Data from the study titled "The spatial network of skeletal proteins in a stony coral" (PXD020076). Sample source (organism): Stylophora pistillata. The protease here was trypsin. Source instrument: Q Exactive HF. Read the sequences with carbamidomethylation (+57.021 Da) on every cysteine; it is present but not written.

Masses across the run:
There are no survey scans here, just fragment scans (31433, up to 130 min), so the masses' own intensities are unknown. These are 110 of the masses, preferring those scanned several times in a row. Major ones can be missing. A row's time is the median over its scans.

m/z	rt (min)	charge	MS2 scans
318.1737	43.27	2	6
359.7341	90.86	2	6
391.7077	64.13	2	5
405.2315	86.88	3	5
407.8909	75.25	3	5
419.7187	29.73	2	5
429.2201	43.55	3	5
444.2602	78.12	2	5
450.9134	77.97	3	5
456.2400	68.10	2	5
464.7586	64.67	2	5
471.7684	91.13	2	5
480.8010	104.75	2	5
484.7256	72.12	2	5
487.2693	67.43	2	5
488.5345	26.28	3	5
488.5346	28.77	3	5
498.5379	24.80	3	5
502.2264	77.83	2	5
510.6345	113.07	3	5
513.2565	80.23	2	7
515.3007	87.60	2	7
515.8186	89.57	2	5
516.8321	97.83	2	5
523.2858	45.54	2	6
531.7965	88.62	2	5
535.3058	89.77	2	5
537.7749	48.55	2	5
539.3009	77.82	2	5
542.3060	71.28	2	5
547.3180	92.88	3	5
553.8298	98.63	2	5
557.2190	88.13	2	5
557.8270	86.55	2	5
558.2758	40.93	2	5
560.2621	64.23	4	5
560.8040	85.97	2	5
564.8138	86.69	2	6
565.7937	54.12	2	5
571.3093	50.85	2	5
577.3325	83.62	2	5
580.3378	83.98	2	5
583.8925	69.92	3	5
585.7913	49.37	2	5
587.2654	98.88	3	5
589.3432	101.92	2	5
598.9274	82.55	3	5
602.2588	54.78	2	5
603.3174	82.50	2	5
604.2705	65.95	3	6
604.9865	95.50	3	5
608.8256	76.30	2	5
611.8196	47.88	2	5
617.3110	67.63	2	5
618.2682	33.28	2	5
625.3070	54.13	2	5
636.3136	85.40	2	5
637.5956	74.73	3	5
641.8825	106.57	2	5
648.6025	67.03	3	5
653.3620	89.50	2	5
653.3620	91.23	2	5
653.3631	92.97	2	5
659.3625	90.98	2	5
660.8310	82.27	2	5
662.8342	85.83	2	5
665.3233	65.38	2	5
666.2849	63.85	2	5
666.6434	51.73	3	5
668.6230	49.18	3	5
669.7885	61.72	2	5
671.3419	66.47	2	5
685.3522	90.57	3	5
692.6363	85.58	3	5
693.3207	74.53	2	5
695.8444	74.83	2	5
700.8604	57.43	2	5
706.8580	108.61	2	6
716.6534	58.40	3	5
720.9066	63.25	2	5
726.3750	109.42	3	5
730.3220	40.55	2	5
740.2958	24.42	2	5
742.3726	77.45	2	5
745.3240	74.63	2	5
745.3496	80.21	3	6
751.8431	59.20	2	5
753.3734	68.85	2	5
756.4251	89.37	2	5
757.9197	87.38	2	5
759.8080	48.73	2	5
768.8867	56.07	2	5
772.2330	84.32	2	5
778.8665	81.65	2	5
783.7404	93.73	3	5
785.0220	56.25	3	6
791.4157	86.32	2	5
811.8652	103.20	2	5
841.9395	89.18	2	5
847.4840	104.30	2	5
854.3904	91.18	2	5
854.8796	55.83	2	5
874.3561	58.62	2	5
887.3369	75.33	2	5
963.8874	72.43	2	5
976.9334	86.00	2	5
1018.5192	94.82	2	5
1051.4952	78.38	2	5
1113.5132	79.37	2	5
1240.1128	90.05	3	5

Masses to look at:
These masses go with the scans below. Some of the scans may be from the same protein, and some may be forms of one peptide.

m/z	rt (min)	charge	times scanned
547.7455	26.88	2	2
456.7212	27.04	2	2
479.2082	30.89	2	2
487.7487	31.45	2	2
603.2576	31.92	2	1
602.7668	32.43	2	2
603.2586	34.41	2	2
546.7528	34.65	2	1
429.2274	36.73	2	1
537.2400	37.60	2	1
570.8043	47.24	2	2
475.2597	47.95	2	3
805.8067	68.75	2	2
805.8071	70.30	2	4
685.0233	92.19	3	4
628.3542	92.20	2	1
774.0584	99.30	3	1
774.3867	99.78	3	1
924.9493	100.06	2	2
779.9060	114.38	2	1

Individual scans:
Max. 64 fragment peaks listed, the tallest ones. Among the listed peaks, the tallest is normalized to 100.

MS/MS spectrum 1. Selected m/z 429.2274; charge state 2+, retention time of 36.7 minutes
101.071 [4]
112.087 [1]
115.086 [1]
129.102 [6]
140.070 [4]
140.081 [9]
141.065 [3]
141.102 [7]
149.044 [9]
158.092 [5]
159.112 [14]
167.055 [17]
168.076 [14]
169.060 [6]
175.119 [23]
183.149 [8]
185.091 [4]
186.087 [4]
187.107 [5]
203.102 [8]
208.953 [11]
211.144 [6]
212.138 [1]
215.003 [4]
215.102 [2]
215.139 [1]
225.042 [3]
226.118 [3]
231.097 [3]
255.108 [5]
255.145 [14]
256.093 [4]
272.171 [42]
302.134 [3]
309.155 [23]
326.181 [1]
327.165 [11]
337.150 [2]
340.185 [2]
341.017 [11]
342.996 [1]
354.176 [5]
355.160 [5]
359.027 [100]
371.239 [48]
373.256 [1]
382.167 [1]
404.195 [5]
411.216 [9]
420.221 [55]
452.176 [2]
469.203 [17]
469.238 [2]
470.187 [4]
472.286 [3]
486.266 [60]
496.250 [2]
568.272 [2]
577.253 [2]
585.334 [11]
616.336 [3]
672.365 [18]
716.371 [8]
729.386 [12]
Match: QGSVDVPR
Estimated confidence: confident
Peak assignments: 175.119 y1 | 272.171 y2 | 371.239 y3 | 486.266 y4 | 585.334 y5 | 672.365 y6 | 729.386 y7 | 186.087 b2 | 255.145 y2-NH3 | 469.238 y4-NH3 | 168.076 b2-H2O | 169.060 b2-NH3 | 255.108 b3-H2O | 256.093 b3-NH3 | 354.176 b4-H2O | 355.160 b4-NH3 | 469.203 b5-H2O | 470.187 b5-NH3 | 568.272 b6-H2O | 101.071 a1 | 158.092 a2 | 420.221 precursor-H2O^2 | 159.112 int(SV-CO) | 187.107 int(SV) | 215.102 int(VD) | 302.134 int(SVD) | 112.087 immonium R-NH3

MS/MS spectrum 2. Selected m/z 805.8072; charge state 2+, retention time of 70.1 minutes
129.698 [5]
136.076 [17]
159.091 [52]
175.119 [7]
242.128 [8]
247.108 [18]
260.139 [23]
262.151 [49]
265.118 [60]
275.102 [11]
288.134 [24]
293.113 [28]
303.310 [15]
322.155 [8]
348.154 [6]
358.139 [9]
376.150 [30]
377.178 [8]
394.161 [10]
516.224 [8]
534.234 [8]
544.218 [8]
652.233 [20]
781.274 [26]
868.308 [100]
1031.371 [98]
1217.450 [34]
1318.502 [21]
Match: EYTWYSECDDSR
Estimated confidence: confident
Peak assignments: 175.119 y1 | 262.151 y2 | 377.178 y3 | 652.233 y5 | 781.274 y6 | 868.308 y7 | 1031.371 y8 | 1217.450 y9 | 1318.502 y10 | 293.113 b2 | 394.161 b3 | 275.102 b2-H2O | 376.150 b3-H2O | 265.118 a2 | 260.139 int(TW-CO) | 288.134 int(TW) | 136.076 immonium Y | 159.091 immonium W

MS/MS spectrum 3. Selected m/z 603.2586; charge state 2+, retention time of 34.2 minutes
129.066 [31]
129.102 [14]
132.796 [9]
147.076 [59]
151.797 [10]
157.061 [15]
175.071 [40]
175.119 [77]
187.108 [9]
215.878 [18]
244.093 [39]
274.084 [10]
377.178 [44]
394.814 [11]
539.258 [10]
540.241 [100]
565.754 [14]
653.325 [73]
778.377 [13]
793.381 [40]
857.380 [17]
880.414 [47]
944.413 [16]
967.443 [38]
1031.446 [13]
Match: SSSSGM[+15.9949]IYSN[+0.9840]R
Estimated confidence: confident
Peak assignments: 175.119 y1 | 377.178 y3 | 540.241 y4 | 653.325 y5 | 857.380 y7 | 944.413 y8 | 1031.446 y9 | 175.071 b2 | 793.381 y7-CH4SO | 880.414 y8-CH4SO | 967.443 y9-CH4SO | 157.061 b2-H2O | 244.093 b3-H2O | 147.076 a2

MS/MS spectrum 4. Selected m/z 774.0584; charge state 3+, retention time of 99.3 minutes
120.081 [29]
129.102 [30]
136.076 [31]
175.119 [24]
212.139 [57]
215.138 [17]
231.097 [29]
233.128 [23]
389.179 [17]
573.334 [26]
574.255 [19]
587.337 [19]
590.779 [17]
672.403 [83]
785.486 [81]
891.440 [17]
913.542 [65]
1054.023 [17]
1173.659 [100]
Match: TELKM[+15.9949]NN[+0.9840]GNQPYQIVVEAVR
Estimated confidence: leaning
Other possibilities: TELKM[+15.9949]N[+0.9840]NGNQPYQIVVEAVR, doubtful; TELKM[+15.9949]NNGN[+0.9840]QPYQIVVEAVR, doubtful
Peak assignments, taking the likeliest candidate: 175.119 y1 | 573.334 y5 | 672.403 y6 | 785.486 y7 | 913.542 y8 | 1173.659 y10 | 587.337 y10^2 | 231.097 b2 | 574.255 b10^2 | 389.179 int(QPY) | 136.076 immonium Y

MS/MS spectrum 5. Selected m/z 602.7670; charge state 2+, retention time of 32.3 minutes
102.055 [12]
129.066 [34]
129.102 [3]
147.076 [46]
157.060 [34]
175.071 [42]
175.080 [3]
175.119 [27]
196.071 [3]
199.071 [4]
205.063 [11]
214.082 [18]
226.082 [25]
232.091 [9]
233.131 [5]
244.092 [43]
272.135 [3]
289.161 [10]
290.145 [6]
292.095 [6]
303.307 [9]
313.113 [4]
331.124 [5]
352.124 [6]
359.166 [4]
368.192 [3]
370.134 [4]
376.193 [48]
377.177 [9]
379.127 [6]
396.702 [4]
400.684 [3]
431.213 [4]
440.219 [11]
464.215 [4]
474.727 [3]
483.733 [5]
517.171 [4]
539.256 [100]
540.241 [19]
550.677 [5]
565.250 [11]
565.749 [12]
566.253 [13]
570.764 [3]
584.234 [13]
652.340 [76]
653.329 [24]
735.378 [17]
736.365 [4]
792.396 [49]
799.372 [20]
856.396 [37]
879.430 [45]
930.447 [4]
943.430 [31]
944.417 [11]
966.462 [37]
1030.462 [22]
Compared with scan 3, this peptide measures about 0.98 Da lighter. Shared peaks include that scan's b2 and y1. Moved by the same mass: that scan's y3 to 376.193, y4 to 539.256, y5 to 652.340, y7 to 856.396, y8 to 943.430.
Match: SSSSGM[+15.9949]IYSNR
Estimated confidence: confident
Peak assignments: 175.119 y1 | 289.161 y2 | 376.193 y3 | 539.256 y4 | 652.340 y5 | 799.372 y6 | 856.396 y7 | 943.430 y8 | 1030.462 y9 | 175.071 b2 | 272.135 y2-NH3 | 359.166 y3-NH3 | 735.378 y6-CH4SO | 792.396 y7-CH4SO | 879.430 y8-CH4SO | 966.462 y9-CH4SO | 157.060 b2-H2O | 244.092 b3-H2O | 331.124 b4-H2O | 147.076 a2 | 570.764 precursor-CH4SO^2 | 205.063 int(GM[+15.9949]) | 214.082 int(SSG-H2O) | 232.091 int(SSG) | 292.095 int(SGM[+15.9949]) | 379.127 int(SSGM[+15.9949])

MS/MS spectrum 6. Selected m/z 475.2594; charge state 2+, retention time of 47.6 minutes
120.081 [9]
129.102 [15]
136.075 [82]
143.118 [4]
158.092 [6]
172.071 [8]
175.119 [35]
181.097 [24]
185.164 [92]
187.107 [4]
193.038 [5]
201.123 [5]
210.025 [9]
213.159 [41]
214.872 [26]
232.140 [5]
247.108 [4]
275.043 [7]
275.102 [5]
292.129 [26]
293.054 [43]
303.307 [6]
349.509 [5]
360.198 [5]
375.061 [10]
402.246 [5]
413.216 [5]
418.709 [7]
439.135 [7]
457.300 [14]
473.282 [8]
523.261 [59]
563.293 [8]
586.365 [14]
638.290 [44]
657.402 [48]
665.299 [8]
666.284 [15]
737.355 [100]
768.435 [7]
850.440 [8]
Match: VIVDYQGR
Estimated confidence: confident
Peak assignments: 175.119 y1 | 232.140 y2 | 360.198 y3 | 523.261 y4 | 638.290 y5 | 737.355 y6 | 850.440 y7 | 213.159 b2 | 158.092 y1-NH3 | 185.164 a2 | 292.129 int(YQ) | 136.075 immonium Y

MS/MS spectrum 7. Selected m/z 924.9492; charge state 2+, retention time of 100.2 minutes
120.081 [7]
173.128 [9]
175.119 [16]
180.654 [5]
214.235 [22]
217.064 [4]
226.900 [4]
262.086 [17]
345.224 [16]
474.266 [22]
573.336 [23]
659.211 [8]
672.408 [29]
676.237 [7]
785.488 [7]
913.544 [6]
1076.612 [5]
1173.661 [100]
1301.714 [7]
Match: M[+15.9949]NN[+0.9840]GNQPYQIVVEAVR
Estimated confidence: leaning
Other possibilities: M[+15.9949]NNGN[+0.9840]QPYQIVVEAVR, doubtful
Peak assignments, taking the likeliest candidate: 175.119 y1 | 345.224 y3 | 474.266 y4 | 573.336 y5 | 672.408 y6 | 785.488 y7 | 913.544 y8 | 1076.612 y9 | 1173.661 y10 | 1301.714 y11 | 262.086 b2 | 676.237 b6 | 659.211 b6-NH3

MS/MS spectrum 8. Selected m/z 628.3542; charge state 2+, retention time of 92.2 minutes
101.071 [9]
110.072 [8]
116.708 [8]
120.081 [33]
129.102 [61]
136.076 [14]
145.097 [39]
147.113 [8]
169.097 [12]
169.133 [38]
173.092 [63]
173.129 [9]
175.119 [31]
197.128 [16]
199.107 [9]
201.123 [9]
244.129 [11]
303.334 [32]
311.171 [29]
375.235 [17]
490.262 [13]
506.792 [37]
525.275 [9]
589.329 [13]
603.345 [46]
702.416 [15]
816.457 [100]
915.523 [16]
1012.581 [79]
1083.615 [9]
Match: TAAPVNVLDISR
Estimated confidence: confident
Peak assignments: 175.119 y1 | 375.235 y3 | 490.262 y4 | 603.345 y5 | 702.416 y6 | 816.457 y7 | 915.523 y8 | 1012.581 y9 | 506.792 y9^2 | 1083.615 y10 | 173.092 b2 | 244.129 b3 | 145.097 a2 | 169.097 int(AP) | 169.133 int(PV-CO) | 173.129 int(IS-CO) | 197.128 int(PV) | 201.123 int(IS) | 311.171 int(PVN)

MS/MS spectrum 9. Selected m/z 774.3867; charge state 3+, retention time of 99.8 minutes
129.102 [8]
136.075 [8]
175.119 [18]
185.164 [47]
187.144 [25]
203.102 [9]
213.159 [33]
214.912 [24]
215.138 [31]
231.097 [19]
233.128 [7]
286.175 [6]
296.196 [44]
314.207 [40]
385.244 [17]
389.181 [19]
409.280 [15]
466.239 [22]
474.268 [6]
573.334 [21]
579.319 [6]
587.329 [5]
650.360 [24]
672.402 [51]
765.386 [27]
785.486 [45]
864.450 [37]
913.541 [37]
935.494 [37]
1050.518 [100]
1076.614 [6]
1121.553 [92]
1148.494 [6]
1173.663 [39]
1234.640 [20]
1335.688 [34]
Match: TELKM[+15.9949]N[+0.9840]N[+0.9840]GNQPYQIVVEAVR
Estimated confidence: tentative
Other possibilities: TELKM[+15.9949]NN[+0.9840]GN[+0.9840]QPYQIVVEAVR, doubtful; TELKM[+15.9949]NN[+0.9840]GNQ[+0.9840]PYQIVVEAVR, doubtful; TELKM[+15.9949]N[+0.9840]NGN[+0.9840]QPYQIVVEAVR, doubtful
The fragments leave the site open.
Peak assignments, taking the likeliest candidate: 175.119 y1 | 474.268 y4 | 573.334 y5 | 672.402 y6 | 785.486 y7 | 913.541 y8 | 1076.614 y9 | 1173.663 y10 | 587.329 y10^2 | 231.097 b2 | 1148.494 b10 | 203.102 a2 | 389.181 int(QPY) | 136.075 immonium Y

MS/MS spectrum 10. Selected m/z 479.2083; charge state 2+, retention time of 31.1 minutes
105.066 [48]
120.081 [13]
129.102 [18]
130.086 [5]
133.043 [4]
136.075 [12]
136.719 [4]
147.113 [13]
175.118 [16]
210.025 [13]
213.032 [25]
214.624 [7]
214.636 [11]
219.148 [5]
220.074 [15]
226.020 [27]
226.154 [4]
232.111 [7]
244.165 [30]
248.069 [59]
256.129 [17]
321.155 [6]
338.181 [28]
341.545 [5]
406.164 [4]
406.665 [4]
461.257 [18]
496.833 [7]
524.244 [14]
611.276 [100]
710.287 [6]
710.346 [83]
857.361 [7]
Match: SCVSGEYR
Estimated confidence: confident
Peak assignments: 175.118 y1 | 338.181 y2 | 524.244 y4 | 611.276 y5 | 710.346 y6 | 248.069 b2 | 321.155 y2-NH3 | 220.074 a2 | 133.043 immonium C(cam) | 136.075 immonium Y

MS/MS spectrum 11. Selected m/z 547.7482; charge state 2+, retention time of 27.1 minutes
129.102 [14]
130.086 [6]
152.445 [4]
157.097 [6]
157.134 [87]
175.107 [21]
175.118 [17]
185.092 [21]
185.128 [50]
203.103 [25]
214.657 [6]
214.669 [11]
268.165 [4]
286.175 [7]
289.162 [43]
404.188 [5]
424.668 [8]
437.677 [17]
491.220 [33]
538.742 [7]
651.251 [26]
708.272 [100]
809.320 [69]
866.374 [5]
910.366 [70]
Match: ALTTGCSDGGR
Estimated confidence: confident
Peak assignments: 175.118 y1 | 289.162 y3 | 404.188 y4 | 491.220 y5 | 651.251 y6 | 708.272 y7 | 809.320 y8 | 910.366 y9 | 185.128 b2 | 286.175 b3 | 268.165 b3-H2O | 157.134 a2 | 538.742 precursor-H2O^2 | 175.107 int(TT-CO) | 185.092 int(TT-H2O) | 203.103 int(TT)

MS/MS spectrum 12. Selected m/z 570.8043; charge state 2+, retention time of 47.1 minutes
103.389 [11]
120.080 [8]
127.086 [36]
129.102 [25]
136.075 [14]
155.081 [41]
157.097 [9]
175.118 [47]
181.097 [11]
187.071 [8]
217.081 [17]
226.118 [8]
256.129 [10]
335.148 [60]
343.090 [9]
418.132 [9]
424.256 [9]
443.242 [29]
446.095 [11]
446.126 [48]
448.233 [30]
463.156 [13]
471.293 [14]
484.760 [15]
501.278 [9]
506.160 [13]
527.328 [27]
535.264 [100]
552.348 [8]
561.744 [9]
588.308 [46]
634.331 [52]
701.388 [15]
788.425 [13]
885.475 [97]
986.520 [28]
Match: GPTPSLSTGPAR
Estimated confidence: confident
Peak assignments: 175.118 y1 | 501.278 y5 | 588.308 y6 | 701.388 y7 | 788.425 y8 | 885.475 y9 | 443.242 y9^2 | 986.520 y10 | 155.081 b2 | 256.129 b3 | 484.760 y10-H2O^2 | 127.086 a2 | 226.118 int(GPA)

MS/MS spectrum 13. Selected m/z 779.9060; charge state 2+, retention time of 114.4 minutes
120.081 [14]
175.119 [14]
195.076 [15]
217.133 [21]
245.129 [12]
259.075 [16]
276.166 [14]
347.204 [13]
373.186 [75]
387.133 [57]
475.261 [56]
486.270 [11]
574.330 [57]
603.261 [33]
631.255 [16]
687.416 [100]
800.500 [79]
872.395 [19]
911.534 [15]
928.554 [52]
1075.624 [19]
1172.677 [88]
Match: [-17.0265]-QM[+15.9949]QPFQILVQATR
Estimated confidence: confident
Peak assignments: 175.119 y1 | 276.166 y2 | 347.204 y3 | 475.261 y4 | 574.330 y5 | 687.416 y6 | 800.500 y7 | 928.554 y8 | 1075.624 y9 | 1172.677 y10 | 259.075 b2 | 387.133 b3 | 631.255 b5 | 872.395 b7 | 911.534 y8-NH3 | 195.076 b2-CH4SO | 603.261 a5 | 217.133 int(PF-CO) | 245.129 int(PF) | 373.186 int(QPF) | 486.270 int(PFQI) | 120.081 immonium F

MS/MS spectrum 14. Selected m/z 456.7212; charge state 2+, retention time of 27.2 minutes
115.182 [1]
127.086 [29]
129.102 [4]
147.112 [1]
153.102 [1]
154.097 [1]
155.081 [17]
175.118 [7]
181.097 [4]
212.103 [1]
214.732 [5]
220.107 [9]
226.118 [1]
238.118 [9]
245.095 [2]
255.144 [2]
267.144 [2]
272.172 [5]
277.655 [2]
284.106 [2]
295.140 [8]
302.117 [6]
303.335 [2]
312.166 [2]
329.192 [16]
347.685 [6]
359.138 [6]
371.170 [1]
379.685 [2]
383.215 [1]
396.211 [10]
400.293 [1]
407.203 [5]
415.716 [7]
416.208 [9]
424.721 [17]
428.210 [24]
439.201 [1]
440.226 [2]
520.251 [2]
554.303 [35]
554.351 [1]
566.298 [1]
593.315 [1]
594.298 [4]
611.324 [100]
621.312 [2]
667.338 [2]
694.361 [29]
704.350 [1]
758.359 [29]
Match: GPM[+15.9949]GPQGPR
Estimated confidence: confident
Peak assignments: 175.118 y1 | 272.172 y2 | 329.192 y3 | 554.303 y5 | 277.655 y5^2 | 611.324 y6 | 758.359 y7 | 379.685 y7^2 | 428.210 y8^2 | 155.081 b2 | 302.117 b3 | 359.138 b4 | 255.144 y2-NH3 | 312.166 y3-NH3 | 440.226 y4-NH3 | 594.298 y6-NH3 | 694.361 y7-CH4SO | 347.685 y7-CH4SO^2 | 371.170 y7-NH3^2 | 396.211 y8-CH4SO^2 | 238.118 b3-CH4SO | 284.106 b3-H2O | 295.140 b4-CH4SO | 520.251 b6-CH4SO | 127.086 a2 | 424.721 precursor-CH4SO^2 | 226.118 int(PQ) | 245.095 int(PM[+15.9949])

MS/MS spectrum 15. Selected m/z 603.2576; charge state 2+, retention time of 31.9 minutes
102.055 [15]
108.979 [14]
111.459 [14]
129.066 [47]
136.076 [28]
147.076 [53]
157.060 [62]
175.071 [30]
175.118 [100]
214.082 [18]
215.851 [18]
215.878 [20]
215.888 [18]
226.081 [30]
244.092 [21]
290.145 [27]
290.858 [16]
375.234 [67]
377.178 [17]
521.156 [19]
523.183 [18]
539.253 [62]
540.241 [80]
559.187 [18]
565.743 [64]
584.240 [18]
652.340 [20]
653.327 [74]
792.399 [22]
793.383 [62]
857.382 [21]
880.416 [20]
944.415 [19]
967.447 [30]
Same precursor as scan 3, but 2 min earlier. The peaks in common include that scan's b2, y1, y3, y4, y5, y7 and y8.
Match: SSSSGM[+15.9949]IYSN[+0.9840]R
Estimated confidence: confident
Peak assignments: 175.118 y1 | 290.145 y2 | 377.178 y3 | 540.241 y4 | 653.327 y5 | 857.382 y7 | 944.415 y8 | 175.071 b2 | 793.383 y7-CH4SO | 880.416 y8-CH4SO | 967.447 y9-CH4SO | 157.060 b2-H2O | 244.092 b3-H2O | 147.076 a2 | 136.076 immonium Y

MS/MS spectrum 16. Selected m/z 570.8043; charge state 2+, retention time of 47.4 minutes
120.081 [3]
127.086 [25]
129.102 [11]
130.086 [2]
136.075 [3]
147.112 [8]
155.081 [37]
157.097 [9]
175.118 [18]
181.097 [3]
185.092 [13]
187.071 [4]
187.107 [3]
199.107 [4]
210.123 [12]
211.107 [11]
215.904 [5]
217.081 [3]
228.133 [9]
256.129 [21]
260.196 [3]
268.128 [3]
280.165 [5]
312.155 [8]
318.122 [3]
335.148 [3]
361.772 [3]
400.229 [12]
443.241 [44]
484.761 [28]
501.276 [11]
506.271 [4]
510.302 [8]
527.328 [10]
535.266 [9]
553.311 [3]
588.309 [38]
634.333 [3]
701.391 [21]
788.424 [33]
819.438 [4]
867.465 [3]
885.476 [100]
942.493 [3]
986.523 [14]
The same precursor as scan 12 and at about the same time. The peaks in common include scan 12's y1, y5, y6, y7, y8, y9, y9^2 and y10.
Match: GPTPSLSTGPAR
Estimated confidence: confident
Peak assignments: 175.118 y1 | 400.229 y4 | 501.276 y5 | 588.309 y6 | 701.391 y7 | 788.424 y8 | 885.476 y9 | 443.241 y9^2 | 986.523 y10 | 155.081 b2 | 256.129 b3 | 867.465 y9-H2O | 484.761 y10-H2O^2 | 127.086 a2 | 228.133 a3 | 157.097 int(PS-CO) | 181.097 int(PT-H2O) | 185.092 int(PS) | 199.107 int(PT)

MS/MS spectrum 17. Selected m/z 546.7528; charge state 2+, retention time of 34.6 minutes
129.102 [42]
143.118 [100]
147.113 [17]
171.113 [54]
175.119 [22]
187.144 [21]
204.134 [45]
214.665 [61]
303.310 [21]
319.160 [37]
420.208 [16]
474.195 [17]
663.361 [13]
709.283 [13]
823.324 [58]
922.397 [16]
Match: GLVNCETN[+0.9840]GK
Estimated confidence: confident
Peak assignments: 147.113 y1 | 204.134 y2 | 319.160 y3 | 420.208 y4 | 709.283 y6 | 823.324 y7 | 922.397 y8 | 171.113 b2 | 129.102 y1-H2O | 143.118 a2

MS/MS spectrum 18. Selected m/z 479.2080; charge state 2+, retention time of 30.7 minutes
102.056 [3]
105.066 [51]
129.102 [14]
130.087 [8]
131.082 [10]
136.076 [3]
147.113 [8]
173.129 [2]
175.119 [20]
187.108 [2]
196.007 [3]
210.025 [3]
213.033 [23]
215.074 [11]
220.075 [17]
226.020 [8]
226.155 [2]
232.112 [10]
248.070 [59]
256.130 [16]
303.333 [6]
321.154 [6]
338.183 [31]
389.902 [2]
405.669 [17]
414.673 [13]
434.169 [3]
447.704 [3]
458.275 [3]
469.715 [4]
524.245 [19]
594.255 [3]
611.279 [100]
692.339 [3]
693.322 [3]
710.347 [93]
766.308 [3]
Same precursor as scan 10 and at about the same time. Recurring here: that scan's b2, y1, y2, y4, y5 and y6.
Match: SCVSGEYR
Estimated confidence: confident
Peak assignments: 175.119 y1 | 338.183 y2 | 524.245 y4 | 611.279 y5 | 710.347 y6 | 248.070 b2 | 434.169 b4 | 321.154 y2-NH3 | 594.255 y5-NH3 | 692.339 y6-H2O | 693.322 y6-NH3 | 220.075 a2 | 187.108 int(VS) | 102.056 immonium E | 136.076 immonium Y

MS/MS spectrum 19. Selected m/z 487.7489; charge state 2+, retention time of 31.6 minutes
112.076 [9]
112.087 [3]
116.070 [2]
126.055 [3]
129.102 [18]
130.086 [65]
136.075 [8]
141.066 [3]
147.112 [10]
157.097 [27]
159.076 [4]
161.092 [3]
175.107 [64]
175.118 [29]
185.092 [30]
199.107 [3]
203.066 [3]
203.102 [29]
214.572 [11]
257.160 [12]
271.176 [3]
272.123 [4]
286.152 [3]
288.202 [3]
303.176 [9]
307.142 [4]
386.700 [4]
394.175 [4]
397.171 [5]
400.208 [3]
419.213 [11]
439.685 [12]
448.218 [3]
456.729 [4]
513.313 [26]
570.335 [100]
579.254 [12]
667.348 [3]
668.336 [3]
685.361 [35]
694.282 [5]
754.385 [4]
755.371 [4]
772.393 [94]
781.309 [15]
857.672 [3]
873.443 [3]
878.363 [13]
Match: TTSDGPLQR
Estimated confidence: confident
Peak assignments: 175.118 y1 | 303.176 y2 | 513.313 y4 | 257.160 y4^2 | 570.335 y5 | 685.361 y6 | 772.393 y7 | 386.700 y7^2 | 873.443 y8 | 203.102 b2 | 286.152 y2-NH3 | 667.348 y6-H2O | 668.336 y6-NH3 | 754.385 y7-H2O | 755.371 y7-NH3 | 185.092 b2-H2O | 272.123 b3-H2O | 175.107 a2 | 203.066 int(SD) | 112.087 immonium R-NH3

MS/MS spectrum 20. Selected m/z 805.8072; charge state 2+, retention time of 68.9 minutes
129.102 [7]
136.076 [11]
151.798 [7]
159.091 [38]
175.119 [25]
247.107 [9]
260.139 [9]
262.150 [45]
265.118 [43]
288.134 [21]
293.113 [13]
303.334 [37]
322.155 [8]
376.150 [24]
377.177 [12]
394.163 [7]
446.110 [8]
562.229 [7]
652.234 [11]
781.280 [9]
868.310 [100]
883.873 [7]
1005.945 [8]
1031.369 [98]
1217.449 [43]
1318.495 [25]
The same precursor as scan 2. The peaks in common include that scan's y2, y3, y5, y6, y7, y8, y9 and y10.
Match: EYTWYSECDDSR
Estimated confidence: confident
Peak assignments: 175.119 y1 | 262.150 y2 | 377.177 y3 | 652.234 y5 | 781.280 y6 | 868.310 y7 | 1031.369 y8 | 1217.449 y9 | 1318.495 y10 | 293.113 b2 | 394.163 b3 | 376.150 b3-H2O | 562.229 b4-H2O | 265.118 a2 | 260.139 int(TW-CO) | 288.134 int(TW) | 136.076 immonium Y | 159.091 immonium W

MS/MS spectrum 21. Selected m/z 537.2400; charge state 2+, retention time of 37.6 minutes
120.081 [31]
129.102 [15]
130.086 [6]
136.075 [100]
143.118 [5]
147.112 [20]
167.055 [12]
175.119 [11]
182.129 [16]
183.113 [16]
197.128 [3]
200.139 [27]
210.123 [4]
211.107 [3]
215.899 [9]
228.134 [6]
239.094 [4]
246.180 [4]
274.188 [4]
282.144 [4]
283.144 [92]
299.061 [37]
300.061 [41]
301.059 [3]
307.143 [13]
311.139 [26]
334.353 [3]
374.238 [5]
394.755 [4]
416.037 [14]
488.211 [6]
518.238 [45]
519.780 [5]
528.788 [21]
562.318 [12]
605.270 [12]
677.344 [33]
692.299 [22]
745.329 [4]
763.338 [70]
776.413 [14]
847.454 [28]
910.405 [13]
Match: YFASSPNCK
Estimated confidence: confident
Peak assignments: 147.112 y1 | 307.143 y2 | 518.238 y4 | 605.270 y5 | 692.299 y6 | 763.338 y7 | 910.405 y8 | 311.139 b2 | 129.102 y1-H2O | 130.086 y1-NH3 | 745.329 y7-H2O | 283.144 a2 | 120.081 immonium F | 136.075 immonium Y

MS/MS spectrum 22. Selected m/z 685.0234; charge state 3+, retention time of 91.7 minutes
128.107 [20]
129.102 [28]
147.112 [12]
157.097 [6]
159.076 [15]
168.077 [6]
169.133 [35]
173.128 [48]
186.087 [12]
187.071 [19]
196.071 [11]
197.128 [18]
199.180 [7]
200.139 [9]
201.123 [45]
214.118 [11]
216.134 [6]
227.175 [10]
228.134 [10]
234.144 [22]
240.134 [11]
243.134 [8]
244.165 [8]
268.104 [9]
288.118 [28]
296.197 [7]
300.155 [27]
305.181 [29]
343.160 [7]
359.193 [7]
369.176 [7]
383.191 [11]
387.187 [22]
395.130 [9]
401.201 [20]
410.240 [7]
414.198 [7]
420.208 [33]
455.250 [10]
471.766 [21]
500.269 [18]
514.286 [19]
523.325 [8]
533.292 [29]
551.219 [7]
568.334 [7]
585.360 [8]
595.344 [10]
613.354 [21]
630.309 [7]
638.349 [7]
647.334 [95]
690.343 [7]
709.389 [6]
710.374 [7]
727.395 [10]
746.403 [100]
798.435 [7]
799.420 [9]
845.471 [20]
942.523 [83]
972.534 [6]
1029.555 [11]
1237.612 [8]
Match: no peptide assigned

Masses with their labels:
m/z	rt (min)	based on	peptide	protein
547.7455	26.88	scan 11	ALTTGCSDGGR	MALRD1
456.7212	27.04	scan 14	GPM[+15.9949]GPQGPR	TSPEAR
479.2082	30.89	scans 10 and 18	SCVSGEYR	MALRD1
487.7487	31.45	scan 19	TTSDGPLQR	MALRD1
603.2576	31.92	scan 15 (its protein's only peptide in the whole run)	SSSSGM[+15.9949]IYSN[+0.9840]R	Dmbt1 (rests on one peptide)
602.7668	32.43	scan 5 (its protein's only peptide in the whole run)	SSSSGM[+15.9949]IYSNR	Dmbt1 (rests on one peptide)
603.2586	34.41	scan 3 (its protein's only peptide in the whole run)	SSSSGM[+15.9949]IYSN[+0.9840]R	Dmbt1 (rests on one peptide)
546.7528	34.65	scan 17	GLVNCETN[+0.9840]GK	MALRD1
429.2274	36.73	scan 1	QGSVDVPR	MALRD1
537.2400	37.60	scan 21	YFASSPNCK	MALRD1
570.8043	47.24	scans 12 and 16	GPTPSLSTGPAR	MALRD1
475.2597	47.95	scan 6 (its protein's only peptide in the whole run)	VIVDYQGR	RECK (rests on one peptide)
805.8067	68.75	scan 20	EYTWYSECDDSR	Uncharacterized protein (A0A2B4RBM7)
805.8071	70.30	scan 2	EYTWYSECDDSR	Uncharacterized protein (A0A2B4RBM7)
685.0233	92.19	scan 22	not assigned	-
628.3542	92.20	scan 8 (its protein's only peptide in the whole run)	TAAPVNVLDISR	Cad96Ca (rests on one peptide)
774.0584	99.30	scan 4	TELKM[+15.9949]NN[+0.9840]GNQPYQIVVEAVR (uncertain)	MALRD1
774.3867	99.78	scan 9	TELKM[+15.9949]N[+0.9840]N[+0.9840]GNQPYQIVVEAVR (site uncertain)	MALRD1
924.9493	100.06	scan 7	M[+15.9949]NN[+0.9840]GNQPYQIVVEAVR (uncertain)	MALRD1
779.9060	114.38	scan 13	[-17.0265]-QM[+15.9949]QPFQILVQATR	MALRD1

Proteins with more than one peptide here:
- Scans 1, 4, 7, 9, 10, 11, 12, 13, 16, 17, 18, 19 and 21: 10 peptides of MAM and LDL-receptor class A domain-containing protein 1 (MALRD1, A0A2B4S394). These scans cover residues 6005-6012, 6385-6392, 6895-6906, 6964-6972, 6987-7006, 7215-7227, 7958-7966, 8811-8821 and 9303-9312 of its 9565 residues.